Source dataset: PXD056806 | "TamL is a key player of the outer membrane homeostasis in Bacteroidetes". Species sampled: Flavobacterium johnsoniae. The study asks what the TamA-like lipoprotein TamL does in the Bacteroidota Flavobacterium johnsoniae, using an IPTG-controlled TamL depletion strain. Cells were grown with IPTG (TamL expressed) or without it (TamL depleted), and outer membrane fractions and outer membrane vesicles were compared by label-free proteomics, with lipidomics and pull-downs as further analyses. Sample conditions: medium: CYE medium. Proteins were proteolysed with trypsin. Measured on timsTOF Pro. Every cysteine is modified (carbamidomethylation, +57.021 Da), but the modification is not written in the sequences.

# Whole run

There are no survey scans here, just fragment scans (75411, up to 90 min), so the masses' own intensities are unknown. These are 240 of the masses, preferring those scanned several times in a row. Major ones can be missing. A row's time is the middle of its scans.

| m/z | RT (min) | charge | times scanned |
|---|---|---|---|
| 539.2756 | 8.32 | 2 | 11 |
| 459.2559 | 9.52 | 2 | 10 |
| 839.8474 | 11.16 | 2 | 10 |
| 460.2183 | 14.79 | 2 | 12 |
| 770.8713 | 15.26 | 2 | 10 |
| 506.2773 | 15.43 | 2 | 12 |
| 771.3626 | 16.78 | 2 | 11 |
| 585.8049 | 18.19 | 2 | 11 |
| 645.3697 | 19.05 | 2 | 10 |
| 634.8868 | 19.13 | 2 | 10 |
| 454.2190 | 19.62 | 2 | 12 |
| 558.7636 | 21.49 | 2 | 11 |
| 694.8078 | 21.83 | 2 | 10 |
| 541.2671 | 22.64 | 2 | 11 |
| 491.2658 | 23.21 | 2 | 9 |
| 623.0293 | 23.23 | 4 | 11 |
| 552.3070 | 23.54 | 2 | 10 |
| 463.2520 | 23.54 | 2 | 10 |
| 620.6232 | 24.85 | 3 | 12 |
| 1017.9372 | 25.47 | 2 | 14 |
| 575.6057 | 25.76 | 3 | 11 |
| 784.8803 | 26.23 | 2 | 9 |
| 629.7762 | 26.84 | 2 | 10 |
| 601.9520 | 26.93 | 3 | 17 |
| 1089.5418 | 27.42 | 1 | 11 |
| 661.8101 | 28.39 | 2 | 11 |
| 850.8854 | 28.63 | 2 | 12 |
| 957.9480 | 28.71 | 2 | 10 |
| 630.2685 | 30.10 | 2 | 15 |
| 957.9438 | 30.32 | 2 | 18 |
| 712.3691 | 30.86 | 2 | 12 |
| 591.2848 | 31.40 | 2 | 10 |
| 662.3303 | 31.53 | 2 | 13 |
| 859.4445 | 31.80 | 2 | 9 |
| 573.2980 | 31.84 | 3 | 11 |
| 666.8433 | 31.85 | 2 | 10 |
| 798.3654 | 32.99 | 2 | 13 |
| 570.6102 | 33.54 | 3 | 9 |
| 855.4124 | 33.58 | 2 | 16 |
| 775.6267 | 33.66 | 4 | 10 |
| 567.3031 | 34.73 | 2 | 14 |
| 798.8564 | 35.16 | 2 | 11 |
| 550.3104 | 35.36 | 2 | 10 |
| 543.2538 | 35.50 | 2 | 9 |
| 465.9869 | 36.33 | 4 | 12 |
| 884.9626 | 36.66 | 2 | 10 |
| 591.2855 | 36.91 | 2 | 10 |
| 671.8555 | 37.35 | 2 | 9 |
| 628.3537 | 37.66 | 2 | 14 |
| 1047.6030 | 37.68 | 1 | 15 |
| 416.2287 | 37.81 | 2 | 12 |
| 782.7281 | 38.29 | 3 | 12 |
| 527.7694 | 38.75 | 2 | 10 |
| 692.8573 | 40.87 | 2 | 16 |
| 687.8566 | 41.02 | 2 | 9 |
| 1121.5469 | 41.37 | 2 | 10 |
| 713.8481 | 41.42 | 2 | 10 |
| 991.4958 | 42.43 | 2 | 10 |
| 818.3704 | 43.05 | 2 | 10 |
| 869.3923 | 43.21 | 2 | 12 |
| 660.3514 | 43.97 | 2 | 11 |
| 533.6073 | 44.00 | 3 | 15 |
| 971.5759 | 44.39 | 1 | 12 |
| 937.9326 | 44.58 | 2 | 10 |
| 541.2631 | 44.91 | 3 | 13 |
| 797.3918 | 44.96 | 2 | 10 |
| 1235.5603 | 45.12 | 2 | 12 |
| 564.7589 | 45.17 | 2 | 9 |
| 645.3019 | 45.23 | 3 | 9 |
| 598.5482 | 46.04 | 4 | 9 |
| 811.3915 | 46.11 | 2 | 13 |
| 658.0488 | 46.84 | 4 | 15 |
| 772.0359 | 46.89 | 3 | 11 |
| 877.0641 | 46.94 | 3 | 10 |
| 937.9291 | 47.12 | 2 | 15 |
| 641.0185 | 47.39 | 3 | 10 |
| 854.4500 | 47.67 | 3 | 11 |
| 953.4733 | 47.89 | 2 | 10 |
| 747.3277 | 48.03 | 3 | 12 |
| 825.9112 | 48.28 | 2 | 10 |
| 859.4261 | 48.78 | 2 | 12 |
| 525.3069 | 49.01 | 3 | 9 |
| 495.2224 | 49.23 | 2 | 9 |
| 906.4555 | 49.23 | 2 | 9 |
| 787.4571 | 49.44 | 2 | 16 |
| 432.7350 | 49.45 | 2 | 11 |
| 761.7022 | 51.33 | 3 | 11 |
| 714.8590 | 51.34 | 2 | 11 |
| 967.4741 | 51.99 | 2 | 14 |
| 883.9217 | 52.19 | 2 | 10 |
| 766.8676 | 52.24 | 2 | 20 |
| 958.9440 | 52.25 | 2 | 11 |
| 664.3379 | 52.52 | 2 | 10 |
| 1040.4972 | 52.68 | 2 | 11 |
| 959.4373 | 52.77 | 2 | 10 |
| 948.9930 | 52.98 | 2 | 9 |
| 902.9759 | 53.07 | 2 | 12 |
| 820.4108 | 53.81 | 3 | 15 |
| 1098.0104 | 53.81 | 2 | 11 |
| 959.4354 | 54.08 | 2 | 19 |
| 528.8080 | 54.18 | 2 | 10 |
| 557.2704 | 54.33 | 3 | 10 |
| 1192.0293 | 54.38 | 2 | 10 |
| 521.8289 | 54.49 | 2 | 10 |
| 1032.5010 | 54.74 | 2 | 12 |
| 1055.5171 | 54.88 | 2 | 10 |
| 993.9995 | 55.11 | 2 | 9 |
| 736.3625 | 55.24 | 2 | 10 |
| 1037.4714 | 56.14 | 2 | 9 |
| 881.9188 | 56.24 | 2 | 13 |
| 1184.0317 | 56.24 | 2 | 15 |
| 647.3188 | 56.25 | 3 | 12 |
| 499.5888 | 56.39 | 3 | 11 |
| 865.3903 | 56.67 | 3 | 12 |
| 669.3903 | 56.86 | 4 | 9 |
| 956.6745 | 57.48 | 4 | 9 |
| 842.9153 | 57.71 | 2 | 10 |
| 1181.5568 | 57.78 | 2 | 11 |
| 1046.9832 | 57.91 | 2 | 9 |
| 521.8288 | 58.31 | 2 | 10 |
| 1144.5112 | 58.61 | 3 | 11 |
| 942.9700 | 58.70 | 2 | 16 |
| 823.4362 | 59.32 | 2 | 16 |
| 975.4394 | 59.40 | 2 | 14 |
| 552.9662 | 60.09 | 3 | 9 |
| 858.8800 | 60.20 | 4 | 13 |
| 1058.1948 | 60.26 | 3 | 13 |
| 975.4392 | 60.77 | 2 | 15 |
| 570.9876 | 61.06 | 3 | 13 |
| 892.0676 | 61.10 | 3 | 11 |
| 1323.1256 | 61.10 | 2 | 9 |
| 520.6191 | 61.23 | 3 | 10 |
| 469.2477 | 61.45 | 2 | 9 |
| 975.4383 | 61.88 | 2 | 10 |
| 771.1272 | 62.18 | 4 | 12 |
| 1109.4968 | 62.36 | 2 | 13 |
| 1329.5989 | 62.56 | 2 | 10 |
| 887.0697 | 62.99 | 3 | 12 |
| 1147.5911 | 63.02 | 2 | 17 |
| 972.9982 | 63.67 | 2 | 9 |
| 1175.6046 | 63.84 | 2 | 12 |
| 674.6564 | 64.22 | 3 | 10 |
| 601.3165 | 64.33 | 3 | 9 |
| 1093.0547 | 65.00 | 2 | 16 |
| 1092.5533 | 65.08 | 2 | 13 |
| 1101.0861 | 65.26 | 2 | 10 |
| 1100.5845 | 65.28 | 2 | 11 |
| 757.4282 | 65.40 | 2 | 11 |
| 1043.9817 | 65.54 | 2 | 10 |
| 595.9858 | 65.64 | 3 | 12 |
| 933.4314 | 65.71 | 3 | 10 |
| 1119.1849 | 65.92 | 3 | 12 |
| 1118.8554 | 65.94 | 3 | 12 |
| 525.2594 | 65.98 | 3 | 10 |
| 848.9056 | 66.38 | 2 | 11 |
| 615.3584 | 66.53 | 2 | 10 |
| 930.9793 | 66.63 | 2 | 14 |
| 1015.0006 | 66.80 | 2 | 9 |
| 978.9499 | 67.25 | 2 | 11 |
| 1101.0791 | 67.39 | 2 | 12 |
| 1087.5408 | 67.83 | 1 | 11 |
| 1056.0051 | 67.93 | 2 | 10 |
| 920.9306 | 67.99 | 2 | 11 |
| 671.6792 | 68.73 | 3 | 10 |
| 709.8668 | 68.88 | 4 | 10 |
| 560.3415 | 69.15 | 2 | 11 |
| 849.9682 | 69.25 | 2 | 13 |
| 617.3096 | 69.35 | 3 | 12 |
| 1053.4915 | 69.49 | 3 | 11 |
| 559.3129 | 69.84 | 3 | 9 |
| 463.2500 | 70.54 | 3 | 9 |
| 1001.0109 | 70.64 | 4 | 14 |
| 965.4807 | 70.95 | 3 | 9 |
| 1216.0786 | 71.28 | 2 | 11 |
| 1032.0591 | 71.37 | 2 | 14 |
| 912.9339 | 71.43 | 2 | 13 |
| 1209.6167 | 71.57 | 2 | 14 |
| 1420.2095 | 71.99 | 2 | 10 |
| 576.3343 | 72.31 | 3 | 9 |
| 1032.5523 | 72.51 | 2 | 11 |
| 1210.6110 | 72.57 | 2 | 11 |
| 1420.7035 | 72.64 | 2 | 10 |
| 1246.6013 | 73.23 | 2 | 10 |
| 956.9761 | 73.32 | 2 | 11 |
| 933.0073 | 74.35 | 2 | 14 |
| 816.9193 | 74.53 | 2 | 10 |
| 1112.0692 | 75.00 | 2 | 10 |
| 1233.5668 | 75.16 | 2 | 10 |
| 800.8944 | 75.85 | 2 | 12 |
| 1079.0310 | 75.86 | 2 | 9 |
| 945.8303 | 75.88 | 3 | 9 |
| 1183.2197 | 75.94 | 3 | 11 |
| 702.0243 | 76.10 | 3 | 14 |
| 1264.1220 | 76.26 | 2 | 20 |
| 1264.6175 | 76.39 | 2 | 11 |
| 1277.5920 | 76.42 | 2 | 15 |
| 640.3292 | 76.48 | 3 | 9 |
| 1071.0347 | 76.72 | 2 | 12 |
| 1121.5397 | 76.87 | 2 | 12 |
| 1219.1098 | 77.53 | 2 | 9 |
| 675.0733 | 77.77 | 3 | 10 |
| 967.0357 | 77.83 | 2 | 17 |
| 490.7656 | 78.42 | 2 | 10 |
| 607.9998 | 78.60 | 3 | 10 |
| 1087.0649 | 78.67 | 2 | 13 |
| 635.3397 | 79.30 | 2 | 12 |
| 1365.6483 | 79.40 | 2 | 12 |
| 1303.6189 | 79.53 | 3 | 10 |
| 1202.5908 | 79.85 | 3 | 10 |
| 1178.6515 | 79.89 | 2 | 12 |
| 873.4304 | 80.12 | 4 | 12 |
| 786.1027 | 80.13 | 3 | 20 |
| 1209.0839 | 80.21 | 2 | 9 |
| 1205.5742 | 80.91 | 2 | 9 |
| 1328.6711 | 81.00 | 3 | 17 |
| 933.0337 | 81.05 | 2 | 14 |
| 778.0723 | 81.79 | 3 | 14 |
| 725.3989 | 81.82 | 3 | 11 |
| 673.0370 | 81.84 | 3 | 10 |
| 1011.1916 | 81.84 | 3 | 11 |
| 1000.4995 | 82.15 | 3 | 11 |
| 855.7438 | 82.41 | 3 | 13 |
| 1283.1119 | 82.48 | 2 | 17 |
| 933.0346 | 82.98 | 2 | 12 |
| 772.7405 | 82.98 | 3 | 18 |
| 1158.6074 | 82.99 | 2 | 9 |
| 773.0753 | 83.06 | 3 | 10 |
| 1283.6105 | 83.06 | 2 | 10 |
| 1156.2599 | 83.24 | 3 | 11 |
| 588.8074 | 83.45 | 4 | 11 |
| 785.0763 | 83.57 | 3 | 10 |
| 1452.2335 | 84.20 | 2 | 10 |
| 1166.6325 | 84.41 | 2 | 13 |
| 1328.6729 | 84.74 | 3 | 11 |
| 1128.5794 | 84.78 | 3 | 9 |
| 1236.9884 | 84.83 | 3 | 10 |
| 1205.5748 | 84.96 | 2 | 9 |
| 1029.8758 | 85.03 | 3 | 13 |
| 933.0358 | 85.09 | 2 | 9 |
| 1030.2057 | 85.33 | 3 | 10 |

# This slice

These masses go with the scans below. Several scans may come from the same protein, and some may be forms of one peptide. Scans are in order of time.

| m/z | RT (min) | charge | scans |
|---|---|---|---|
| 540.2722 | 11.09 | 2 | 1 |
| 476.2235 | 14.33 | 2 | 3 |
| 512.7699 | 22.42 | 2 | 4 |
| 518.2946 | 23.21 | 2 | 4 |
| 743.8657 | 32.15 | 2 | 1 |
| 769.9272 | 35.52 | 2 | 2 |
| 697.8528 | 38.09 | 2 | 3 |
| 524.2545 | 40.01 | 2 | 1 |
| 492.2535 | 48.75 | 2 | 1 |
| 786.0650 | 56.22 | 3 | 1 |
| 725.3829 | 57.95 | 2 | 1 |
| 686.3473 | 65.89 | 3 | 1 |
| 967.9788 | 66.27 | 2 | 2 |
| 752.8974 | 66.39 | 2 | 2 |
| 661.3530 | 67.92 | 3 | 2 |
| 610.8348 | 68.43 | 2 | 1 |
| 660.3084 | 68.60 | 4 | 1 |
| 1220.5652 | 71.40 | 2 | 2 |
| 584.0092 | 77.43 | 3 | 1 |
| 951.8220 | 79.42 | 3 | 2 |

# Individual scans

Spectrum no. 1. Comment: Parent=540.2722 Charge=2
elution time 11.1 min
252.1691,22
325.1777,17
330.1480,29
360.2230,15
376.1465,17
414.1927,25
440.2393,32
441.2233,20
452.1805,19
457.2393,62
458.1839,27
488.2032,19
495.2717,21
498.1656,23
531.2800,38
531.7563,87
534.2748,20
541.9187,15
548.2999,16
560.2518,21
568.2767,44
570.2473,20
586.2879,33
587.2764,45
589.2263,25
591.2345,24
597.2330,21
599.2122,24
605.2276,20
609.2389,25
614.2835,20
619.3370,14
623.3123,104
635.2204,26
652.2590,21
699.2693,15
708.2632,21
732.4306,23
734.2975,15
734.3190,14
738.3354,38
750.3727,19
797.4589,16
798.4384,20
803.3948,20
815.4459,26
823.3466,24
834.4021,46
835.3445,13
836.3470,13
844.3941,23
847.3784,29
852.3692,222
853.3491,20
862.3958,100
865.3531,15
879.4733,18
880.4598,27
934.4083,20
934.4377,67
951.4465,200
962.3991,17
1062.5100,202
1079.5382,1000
First choice: KVNDEFEAK
Probability: 0.99
Alternative assignments: none close
Peaks accounted for: y5 = 623.3123, y6 = 738.3354, y7 = 852.3692, y8 = 951.4465, b4 = 457.2393, b5 = 586.2879, b7 = 862.3958, y7-NH3 = 835.3445, y8-NH3 = 934.4083, b5-H2O = 568.2767, b7-H2O = 844.3941, a7 = 834.4021, precursor-NH3++ = 531.7563, precursor = 1079.5382, y7-NH3 M+1 = 836.3470

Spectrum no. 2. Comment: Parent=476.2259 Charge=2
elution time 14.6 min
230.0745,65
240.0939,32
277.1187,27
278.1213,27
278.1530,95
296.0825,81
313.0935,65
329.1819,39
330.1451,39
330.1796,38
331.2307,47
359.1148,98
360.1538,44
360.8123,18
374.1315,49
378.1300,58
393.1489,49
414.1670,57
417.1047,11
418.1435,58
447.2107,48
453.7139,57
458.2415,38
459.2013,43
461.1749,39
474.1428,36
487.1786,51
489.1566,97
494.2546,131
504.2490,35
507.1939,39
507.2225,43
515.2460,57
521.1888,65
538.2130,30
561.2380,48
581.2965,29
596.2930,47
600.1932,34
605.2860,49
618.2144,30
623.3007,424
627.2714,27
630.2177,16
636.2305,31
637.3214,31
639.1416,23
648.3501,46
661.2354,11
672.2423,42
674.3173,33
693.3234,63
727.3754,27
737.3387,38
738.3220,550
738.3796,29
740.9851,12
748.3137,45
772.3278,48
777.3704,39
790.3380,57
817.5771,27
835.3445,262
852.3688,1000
Compared with scan 1, the neutral mass is about 128.09 Da lighter. The peaks in common include scan 1's y5, y6 and y7.
First choice: VNDEFEAK
Probability: 0.99
Alternative assignments: none close
Peaks accounted for: y4 = 494.2546, y5 = 623.3007, y6 = 738.3220, y7 = 852.3688, y3-H2O = 329.1819, y5-H2O = 605.2860, y7-NH3 = 835.3445, EF internal = 277.1187, DEFE internal = 521.1888

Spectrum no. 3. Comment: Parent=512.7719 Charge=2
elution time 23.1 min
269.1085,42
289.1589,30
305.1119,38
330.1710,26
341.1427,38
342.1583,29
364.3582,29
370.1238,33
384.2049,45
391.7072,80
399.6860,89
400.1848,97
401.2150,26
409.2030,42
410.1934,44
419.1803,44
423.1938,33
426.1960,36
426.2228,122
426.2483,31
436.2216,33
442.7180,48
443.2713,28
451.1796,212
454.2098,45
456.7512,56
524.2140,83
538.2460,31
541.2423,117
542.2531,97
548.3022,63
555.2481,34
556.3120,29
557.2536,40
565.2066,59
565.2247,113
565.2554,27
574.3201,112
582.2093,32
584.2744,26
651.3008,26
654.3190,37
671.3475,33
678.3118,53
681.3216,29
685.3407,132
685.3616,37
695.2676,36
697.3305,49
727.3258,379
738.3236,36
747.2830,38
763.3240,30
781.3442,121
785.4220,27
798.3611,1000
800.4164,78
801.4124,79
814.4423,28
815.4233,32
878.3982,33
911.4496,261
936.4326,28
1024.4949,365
First choice: IIAWDHNR
Probability: 0.99
Alternative assignments: none close
Peaks accounted for: y2 = 289.1589, y3 = 426.2228, y4 = 541.2423, y5 = 727.3258, y6 = 798.3611, y6++ = 399.6860, y7 = 911.4496, y4-NH3 = 524.2140, y6-NH3 = 781.3442

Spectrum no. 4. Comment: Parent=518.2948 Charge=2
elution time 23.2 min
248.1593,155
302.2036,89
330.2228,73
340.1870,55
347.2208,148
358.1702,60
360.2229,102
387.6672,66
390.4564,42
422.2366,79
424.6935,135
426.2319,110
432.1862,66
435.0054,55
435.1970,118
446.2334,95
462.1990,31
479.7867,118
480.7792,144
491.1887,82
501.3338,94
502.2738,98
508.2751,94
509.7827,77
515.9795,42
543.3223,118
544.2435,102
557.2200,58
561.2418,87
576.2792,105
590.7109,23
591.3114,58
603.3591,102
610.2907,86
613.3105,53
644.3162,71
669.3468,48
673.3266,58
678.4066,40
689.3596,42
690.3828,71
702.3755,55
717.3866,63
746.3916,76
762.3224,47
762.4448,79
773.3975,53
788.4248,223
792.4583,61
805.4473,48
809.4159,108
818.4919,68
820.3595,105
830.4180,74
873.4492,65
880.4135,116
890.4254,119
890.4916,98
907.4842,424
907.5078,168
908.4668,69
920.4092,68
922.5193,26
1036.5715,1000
First choice: KDNAFLVTK
Probability: 0.99
Alternative assignments: none close
Peaks accounted for: y2 = 248.1593, y7 = 792.4583, y8 = 907.4842, b3 = 358.1702, b5 = 576.2792, b6 = 689.3596, b7 = 788.4248, precursor-NH3++ = 509.7827

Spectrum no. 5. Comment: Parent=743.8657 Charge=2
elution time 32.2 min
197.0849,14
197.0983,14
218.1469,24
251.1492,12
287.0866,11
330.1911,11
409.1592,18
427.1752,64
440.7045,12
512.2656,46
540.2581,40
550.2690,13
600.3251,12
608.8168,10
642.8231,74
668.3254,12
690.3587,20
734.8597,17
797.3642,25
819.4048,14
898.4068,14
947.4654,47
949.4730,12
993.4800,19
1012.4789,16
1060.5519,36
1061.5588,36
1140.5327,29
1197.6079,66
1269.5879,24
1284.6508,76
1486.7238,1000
First choice: AMSHIQETIEEAK
Probability: 0.99
Alternative assignments: none close
Peaks accounted for: y2 = 218.1469, y6 = 690.3587, y7 = 819.4048, y8 = 947.4654, y9 = 1060.5519, y10 = 1197.6079, y11 = 1284.6508, y11++ = 642.8231, b4 = 427.1752, b5 = 540.2581, b6 = 668.3254, b7 = 797.3642, b8 = 898.4068, b10 = 1140.5327, b11 = 1269.5879, b4-H2O = 409.1592, b8-H2O++ = 440.7045, b9-H2O = 993.4800, a5 = 512.2656, precursor-H2O++ = 734.8597, precursor = 1486.7238, y9 M+1 = 1061.5588

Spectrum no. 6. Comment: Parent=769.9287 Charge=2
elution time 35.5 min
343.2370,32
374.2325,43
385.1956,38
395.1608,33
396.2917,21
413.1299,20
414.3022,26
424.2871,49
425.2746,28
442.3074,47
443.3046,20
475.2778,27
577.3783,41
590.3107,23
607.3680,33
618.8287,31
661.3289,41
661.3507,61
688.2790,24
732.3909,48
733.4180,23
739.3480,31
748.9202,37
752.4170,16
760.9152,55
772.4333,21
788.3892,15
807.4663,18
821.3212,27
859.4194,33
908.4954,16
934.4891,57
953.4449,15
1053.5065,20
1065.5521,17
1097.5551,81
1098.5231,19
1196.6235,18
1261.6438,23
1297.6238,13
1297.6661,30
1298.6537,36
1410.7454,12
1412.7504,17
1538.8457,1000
First choice: KITVYTTAADTNLK
Probability: 0.99
Alternative assignments: none close
Peaks accounted for: y5 = 590.3107, y6 = 661.3507, y7 = 732.3909, y9 = 934.4891, y10 = 1097.5551, y11 = 1196.6235, y12 = 1297.6661, y13 = 1410.7454, b3 = 343.2370, b4 = 442.3074, b7 = 807.4663, b9++ = 475.2778, b4-H2O = 424.2871, b4-NH3 = 425.2746, b12-H2O = 1261.6438, precursor-H2O++ = 760.9152, precursor = 1538.8457

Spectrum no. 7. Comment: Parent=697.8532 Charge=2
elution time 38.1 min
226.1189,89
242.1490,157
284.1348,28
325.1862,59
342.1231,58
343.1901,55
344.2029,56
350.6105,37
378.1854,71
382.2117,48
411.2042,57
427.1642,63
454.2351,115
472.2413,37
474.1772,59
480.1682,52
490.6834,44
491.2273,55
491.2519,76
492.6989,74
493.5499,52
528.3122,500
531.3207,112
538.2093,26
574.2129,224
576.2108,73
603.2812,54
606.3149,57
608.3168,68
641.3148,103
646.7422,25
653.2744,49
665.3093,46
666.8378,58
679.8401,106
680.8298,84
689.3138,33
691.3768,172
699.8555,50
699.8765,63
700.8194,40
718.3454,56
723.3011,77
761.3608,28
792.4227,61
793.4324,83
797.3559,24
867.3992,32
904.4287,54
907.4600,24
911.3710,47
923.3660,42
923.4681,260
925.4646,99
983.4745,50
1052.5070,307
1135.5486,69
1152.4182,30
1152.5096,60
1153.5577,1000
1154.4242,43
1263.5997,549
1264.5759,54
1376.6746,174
First choice: IQTEMTYPGQVK
Probability: 0.99
Alternative assignments: none close
Peaks accounted for: y5 = 528.3122, y6 = 691.3768, y7 = 792.4227, y8 = 923.4681, y9 = 1052.5070, y10 = 1153.5577, y11++ = 641.3148, b2 = 242.1490, b4 = 472.2413, b5 = 603.2812, b7 = 867.3992, y10-H2O = 1135.5486, y11-H2O = 1263.5997, y11-NH3 = 1264.5759, b3-H2O = 325.1862, b4-H2O = 454.2351, PGQV internal = 382.2117

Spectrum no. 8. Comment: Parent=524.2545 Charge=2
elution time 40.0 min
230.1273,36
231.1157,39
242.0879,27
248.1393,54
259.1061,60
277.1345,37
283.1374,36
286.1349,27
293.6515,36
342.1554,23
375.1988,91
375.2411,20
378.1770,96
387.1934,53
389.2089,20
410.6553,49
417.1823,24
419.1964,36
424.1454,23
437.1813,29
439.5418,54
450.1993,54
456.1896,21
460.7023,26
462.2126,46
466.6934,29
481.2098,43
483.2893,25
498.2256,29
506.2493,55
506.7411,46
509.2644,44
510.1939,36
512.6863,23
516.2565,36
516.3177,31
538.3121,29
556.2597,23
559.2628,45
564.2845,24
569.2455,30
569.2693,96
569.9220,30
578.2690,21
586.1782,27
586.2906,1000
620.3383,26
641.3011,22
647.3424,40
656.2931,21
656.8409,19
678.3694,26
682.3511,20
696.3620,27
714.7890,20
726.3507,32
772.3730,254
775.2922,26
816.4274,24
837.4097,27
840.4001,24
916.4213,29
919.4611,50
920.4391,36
First choice: QFWPNAER
Probability: 0.90
Alternative assignments: none close
Peaks accounted for: y3 = 375.1988, y5 = 586.2906, y5++ = 293.6515, y6 = 772.3730, b3 = 462.2126, b4 = 559.2628, y5-NH3 = 569.2693, y6-NH3++ = 378.1770, b2-NH3 = 259.1061, b5-NH3 = 656.2931, a2 = 248.1393, PNA internal = 283.1374

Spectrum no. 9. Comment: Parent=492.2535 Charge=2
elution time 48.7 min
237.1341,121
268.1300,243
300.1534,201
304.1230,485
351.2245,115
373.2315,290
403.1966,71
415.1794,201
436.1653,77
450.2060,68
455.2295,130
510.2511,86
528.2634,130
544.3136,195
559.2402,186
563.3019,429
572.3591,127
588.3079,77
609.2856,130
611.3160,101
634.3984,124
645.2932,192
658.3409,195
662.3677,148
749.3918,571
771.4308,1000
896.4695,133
First choice: SFSVIMSGR
Probability: 0.99
Alternative assignments: none close
Peaks accounted for: y4 = 450.2060, y5 = 563.3019, y6 = 662.3677, y7 = 749.3918, y8 = 896.4695, b4-H2O = 403.1966

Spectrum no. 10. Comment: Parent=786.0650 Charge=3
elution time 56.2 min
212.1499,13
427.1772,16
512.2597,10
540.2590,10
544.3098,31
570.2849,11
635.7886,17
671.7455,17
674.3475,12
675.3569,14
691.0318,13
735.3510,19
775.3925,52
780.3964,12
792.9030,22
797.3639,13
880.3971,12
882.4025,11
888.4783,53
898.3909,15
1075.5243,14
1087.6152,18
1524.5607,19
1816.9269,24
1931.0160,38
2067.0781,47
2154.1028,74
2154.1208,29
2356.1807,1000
Compared with scan 5, the neutral mass is about 869.46 Da heavier. Recurring here: that scan's b4, b5 and b7. Moved by the same mass: scan 5's y2 to 1087.6152 (y10 here), y8 to 1816.9269 (y16 here), y10 to 2067.0781 (y18 here), y11 to 2154.1028 (y19 here).
First choice: AMSHIQETIEEAKLTAQQEAK
Probability: 0.99
Alternative assignments: none close
Peaks accounted for: y6 = 674.3475, y7 = 775.3925, y8 = 888.4783, y10 = 1087.6152, y10++ = 544.3098, y16 = 1816.9269, y18 = 2067.0781, y19 = 2154.1028, b4 = 427.1772, b5 = 540.2590, b7 = 797.3639, b8-H2O = 880.3971, precursor-NH3+++ = 780.3964, precursor = 2356.1807

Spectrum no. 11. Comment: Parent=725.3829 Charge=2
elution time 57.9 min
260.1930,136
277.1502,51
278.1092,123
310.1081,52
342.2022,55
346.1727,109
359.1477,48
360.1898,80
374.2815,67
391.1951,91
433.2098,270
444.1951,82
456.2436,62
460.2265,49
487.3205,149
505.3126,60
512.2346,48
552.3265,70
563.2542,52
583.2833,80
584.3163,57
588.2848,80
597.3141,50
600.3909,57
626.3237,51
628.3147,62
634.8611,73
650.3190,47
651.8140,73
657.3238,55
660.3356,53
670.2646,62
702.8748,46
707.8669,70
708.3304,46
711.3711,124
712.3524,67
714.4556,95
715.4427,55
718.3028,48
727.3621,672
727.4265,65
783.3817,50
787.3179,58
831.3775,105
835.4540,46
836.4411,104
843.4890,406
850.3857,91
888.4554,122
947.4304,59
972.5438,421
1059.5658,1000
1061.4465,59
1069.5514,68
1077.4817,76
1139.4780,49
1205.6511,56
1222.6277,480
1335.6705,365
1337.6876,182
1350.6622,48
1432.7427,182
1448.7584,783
First choice: INYSEENLNLIK
Probability: 0.99
Alternative assignments: none close
Peaks accounted for: y2 = 260.1930, y4 = 487.3205, y6 = 714.4556, y7 = 843.4890, y8 = 972.5438, y9 = 1059.5658, y10 = 1222.6277, b3 = 391.1951, b9 = 1077.4817, y11-NH3++ = 660.3356, b4-H2O = 460.2265, b6-H2O = 718.3028

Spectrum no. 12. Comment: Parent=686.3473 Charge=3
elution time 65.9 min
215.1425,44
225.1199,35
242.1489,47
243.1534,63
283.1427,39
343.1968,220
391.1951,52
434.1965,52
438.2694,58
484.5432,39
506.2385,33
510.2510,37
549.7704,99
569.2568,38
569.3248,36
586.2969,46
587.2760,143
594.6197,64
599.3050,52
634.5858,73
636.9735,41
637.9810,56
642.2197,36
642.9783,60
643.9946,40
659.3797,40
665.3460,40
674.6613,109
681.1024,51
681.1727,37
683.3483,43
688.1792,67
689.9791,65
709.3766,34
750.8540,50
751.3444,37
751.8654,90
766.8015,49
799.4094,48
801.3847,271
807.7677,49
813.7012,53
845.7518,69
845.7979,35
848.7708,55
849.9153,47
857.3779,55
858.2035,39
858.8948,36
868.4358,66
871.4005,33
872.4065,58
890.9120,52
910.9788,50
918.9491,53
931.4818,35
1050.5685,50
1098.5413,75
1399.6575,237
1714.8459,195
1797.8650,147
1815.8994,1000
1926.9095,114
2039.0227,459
First choice: LQTITTSDVVQHFYYNK
Probability: 0.99
Alternative assignments: none close
Peaks accounted for: y4 = 587.2760, y6 = 871.4005, y8 = 1098.5413, y8++ = 549.7704, y9++ = 599.3050, y11 = 1399.6575, y12++ = 750.8540, y13++ = 801.3847, y14 = 1714.8459, y15 = 1815.8994, b2 = 242.1489, b3 = 343.1968, y15-H2O = 1797.8650, y16-NH3 = 1926.9095, b2-NH3 = 225.1199, b4-H2O = 438.2694

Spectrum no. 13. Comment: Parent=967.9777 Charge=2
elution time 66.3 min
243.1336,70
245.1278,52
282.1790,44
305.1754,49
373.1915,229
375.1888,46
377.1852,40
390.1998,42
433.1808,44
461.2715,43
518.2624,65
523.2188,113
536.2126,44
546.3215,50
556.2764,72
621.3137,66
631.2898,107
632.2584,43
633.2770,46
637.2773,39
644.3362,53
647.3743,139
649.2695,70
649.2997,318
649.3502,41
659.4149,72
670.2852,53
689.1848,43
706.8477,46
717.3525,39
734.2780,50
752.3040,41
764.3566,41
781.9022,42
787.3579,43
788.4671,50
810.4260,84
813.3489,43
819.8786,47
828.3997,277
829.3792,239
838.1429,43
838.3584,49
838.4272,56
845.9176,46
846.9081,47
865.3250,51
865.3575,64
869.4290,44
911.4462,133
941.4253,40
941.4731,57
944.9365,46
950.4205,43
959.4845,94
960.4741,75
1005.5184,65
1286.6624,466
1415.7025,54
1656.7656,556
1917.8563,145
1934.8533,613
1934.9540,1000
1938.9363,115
First choice: LMQFEPNASEEIQIASK
Probability: 0.90
Alternative assignments: none close
Peaks accounted for: y5 = 546.3215, y6 = 659.4149, y12 = 1286.6624, y13 = 1415.7025, y14++ = 781.9022, y15++ = 845.9176, y16++ = 911.4462, b2 = 245.1278, b3 = 373.1915, b5 = 649.2997, b5-H2O = 631.2898, precursor-NH3++ = 959.4845, precursor = 1934.9540
Probable co-eluting peptide: YDPFNNNQMYSVNSIK, 2+, precursor 967.44. Ions: y4 = 461.2715, b4 = 523.2188, y6 = 647.3743, y8 = 941.4731

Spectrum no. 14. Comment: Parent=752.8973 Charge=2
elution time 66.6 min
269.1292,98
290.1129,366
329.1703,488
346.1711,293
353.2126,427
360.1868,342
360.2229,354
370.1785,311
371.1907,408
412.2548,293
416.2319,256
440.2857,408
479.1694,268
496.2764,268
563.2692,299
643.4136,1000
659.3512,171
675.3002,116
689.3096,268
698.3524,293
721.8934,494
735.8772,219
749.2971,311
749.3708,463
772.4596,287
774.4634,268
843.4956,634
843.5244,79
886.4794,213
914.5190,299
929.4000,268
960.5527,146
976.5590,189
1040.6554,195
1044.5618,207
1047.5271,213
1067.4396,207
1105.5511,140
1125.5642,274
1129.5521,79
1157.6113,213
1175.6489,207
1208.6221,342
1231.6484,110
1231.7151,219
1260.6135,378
First choice: LCGIM[Oxidation]AAELGLNVK
Probability: 0.90
Alternative assignments: none close
Peaks accounted for: y3 = 360.2229, y6 = 643.4136, y7 = 772.4596, y8 = 843.4956, y9 = 914.5190, y12 = 1231.6484, y11-NH3 = 1157.6113, AELG internal = 371.1907

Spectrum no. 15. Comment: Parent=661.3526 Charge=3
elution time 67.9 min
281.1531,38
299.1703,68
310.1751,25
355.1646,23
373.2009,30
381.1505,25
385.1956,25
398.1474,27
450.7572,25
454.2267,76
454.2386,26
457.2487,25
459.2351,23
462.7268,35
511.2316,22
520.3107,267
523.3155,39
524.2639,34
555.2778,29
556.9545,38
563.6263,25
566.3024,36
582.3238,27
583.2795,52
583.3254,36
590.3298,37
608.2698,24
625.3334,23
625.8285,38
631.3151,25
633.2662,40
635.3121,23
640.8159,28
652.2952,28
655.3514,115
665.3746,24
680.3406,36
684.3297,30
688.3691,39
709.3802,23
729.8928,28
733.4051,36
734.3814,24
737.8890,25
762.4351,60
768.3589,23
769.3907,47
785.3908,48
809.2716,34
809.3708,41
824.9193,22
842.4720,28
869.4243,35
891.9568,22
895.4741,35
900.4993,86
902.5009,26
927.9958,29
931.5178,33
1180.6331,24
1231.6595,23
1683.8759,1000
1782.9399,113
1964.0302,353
First choice: QAVPQEVVTMHIEPLYK
Probability: 0.99
Alternative assignments: none close
Peaks accounted for: y2 = 310.1751, y4 = 520.3107, y6 = 762.4351, y9++ = 566.3024, y12++ = 729.8928, y14 = 1683.8759, y15 = 1782.9399, b3 = 299.1703, y13-NH3++ = 785.3908, b6-H2O = 635.3121, b7-H2O = 734.3814, precursor-H2O+++ = 655.3514, VPQE internal = 454.2267, MHIE internal = 511.2316

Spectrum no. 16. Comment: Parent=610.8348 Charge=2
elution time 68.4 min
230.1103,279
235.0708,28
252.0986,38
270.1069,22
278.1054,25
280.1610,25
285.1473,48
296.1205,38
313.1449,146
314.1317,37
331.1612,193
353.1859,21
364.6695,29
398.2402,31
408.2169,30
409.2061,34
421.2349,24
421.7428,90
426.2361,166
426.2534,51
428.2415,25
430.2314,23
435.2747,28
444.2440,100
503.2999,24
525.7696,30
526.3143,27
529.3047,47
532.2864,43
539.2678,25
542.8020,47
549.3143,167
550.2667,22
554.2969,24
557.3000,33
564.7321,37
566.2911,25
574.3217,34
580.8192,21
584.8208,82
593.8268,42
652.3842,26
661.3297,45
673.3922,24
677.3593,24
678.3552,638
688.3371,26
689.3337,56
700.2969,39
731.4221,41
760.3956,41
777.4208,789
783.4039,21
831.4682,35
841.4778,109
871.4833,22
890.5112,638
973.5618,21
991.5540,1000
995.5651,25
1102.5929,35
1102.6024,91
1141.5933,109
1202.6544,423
First choice: unknown

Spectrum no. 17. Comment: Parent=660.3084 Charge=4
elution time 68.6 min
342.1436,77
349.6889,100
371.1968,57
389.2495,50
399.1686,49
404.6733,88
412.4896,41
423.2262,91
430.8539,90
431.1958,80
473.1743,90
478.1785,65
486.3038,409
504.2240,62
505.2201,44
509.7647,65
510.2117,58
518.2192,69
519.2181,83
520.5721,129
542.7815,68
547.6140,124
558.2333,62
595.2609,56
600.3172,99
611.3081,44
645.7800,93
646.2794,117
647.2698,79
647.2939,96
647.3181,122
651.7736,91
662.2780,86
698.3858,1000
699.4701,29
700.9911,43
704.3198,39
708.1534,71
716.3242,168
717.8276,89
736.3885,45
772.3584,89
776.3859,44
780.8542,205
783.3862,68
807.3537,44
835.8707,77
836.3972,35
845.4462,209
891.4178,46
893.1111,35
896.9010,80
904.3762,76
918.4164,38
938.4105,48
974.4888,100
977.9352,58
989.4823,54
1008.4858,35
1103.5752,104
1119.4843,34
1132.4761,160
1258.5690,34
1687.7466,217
First choice: FIYAVNENGSHSTVSAFSYDSASGK
Probability: 0.60
Alternative assignments: none close
Peaks accounted for: y11 = 1119.4843, y15++ = 772.3584, y17 = 1687.7466, b9 = 1008.4858, y8-NH3++ = 399.1686, y16-NH3++ = 807.3537, y17-NH3++ = 835.8707

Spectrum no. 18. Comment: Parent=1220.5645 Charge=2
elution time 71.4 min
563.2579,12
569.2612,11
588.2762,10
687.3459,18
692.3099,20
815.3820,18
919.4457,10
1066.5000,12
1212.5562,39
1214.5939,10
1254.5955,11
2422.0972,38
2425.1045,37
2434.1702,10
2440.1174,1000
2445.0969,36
First choice: VGTEEAVENCVSVFNIESDDVK
Probability: 0.60
Alternative assignments: none close
Peaks accounted for: y5 = 563.2579, y6 = 692.3099, y8 = 919.4457, y9 = 1066.5000, b8 = 815.3820, b6-H2O = 569.2612, precursor = 2440.1174

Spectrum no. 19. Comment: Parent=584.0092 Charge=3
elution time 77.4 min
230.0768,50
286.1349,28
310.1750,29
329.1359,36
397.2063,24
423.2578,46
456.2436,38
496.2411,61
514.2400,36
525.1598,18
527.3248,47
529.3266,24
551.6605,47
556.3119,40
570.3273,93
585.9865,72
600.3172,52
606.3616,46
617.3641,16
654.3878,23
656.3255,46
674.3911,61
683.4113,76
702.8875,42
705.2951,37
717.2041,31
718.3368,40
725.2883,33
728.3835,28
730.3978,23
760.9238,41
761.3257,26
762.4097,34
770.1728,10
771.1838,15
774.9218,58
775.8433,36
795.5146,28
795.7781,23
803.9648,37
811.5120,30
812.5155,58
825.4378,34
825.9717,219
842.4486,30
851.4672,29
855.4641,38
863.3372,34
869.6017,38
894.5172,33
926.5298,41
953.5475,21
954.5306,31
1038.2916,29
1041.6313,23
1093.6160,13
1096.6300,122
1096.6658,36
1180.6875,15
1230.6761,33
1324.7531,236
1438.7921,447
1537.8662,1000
First choice: VLVNDLGLDKIFIYK
Probability: 0.99
Alternative assignments: none close
Peaks accounted for: y2 = 310.1750, y3 = 423.2578, y4 = 570.3273, y5 = 683.4113, y6 = 811.5120, y7 = 926.5298, y9 = 1096.6300, y11 = 1324.7531, y12 = 1438.7921, y13 = 1537.8662, y14++ = 825.9717, b6 = 654.3878, b11 = 1180.6875, y13-NH3++ = 760.9238, ND internal = 230.0768

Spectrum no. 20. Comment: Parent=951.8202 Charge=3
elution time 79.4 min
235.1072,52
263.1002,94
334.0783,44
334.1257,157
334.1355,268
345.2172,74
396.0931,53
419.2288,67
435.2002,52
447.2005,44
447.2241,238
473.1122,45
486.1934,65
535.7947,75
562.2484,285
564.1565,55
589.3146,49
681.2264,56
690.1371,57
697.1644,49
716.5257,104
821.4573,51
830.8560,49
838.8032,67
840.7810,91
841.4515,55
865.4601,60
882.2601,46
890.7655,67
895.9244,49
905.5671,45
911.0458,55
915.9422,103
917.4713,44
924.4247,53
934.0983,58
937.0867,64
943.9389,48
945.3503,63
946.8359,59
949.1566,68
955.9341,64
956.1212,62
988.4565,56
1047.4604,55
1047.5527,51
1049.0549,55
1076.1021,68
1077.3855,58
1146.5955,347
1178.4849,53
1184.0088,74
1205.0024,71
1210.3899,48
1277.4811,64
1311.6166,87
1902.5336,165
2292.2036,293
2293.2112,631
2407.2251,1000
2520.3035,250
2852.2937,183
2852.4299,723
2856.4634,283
First choice: DFAIDPTGNYLLVGHQYTNDIVIFK
Probability: 0.60
Alternative assignments: none close
Peaks accounted for: y18++ = 1047.5527, y20 = 2292.2036, y20++ = 1146.5955, y21 = 2407.2251, y22 = 2520.3035, b2 = 263.1002, b3 = 334.1355, b4 = 447.2241, b5 = 562.2484, b17-H2O++ = 943.9389, a2 = 235.1072, a4 = 419.2288, y20 M+1 = 2293.2112

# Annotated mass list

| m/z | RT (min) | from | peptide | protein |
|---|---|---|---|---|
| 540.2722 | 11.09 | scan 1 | KVNDEFEAK | rny |
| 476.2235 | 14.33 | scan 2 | VNDEFEAK | rny |
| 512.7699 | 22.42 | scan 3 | IIAWDHNR | Glucosylceramidase (A0A1M5GE51) |
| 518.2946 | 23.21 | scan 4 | KDNAFLVTK | Uncharacterized protein (A5FMX9) |
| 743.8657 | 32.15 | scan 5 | AMSHIQETIEEAK | rny |
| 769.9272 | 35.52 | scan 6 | KITVYTTAADTNLK | Glucosylceramidase (A0A1M5GE51) |
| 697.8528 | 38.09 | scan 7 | IQTEMTYPGQVK | rny |
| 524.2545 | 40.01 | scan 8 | QFWPNAER | Glucosylceramidase (A0A1M5GE51) |
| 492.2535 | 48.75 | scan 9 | SFSVIMSGR | ATP-dependent RNA helicase RhlE (A0A1M5P2R2) |
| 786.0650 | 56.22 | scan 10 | AMSHIQETIEEAKLTAQQEAK | rny |
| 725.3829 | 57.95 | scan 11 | INYSEENLNLIK | DUF4202 domain-containing protein (A5FAZ1) |
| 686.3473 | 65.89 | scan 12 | LQTITTSDVVQHFYYNK | YD repeat-containing protein (A0A1M6Q5X7) |
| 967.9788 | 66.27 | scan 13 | LMQFEPNASEEIQIASK | DUF4202 domain-containing protein (A5FAZ1) |
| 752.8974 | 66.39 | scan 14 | LCGIM[Oxidation]AAELGLNVK | rny |
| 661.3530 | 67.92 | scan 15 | QAVPQEVVTMHIEPLYK | PAS domain S-box-containing protein (A0A1M7BGP5) |
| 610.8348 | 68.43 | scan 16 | not assigned | - |
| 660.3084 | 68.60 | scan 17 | FIYAVNENGSHSTVSAFSYDSASGK (uncertain) | 6-phosphogluconolactonase (A5FH49), if the peptide is right |
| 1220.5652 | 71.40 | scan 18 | VGTEEAVENCVSVFNIESDDVK (uncertain) | rny, if the peptide is right |
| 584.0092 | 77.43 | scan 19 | VLVNDLGLDKIFIYK | 6-phosphogluconolactonase (A5FH49) |
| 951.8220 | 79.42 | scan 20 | DFAIDPTGNYLLVGHQYTNDIVIFK (uncertain) | 6-phosphogluconolactonase (A5FH49), if the peptide is right |

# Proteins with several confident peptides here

- Scans 1, 2, 5, 7, 10 and 14: 6 peptides of Ribonuclease Y (rny, A5FNQ7). These scans cover residues 106-114, 170-190, 345-358 and 494-505 of its 519 residues. Scan 18 may belong here too.
- Scans 3, 6 and 8: 3 peptides of Glucosylceramidase (SAMN05444388_101372, A0A1M5GE51). These scans cover residues 37-50, 274-281 and 350-357 of its 487 residues.
- Scans 11 and 13: 2 peptides of DUF4202 domain-containing protein (Fjoh_4626, A5FAZ1). These scans cover residues 44-60 and 178-189 of its 194 residues.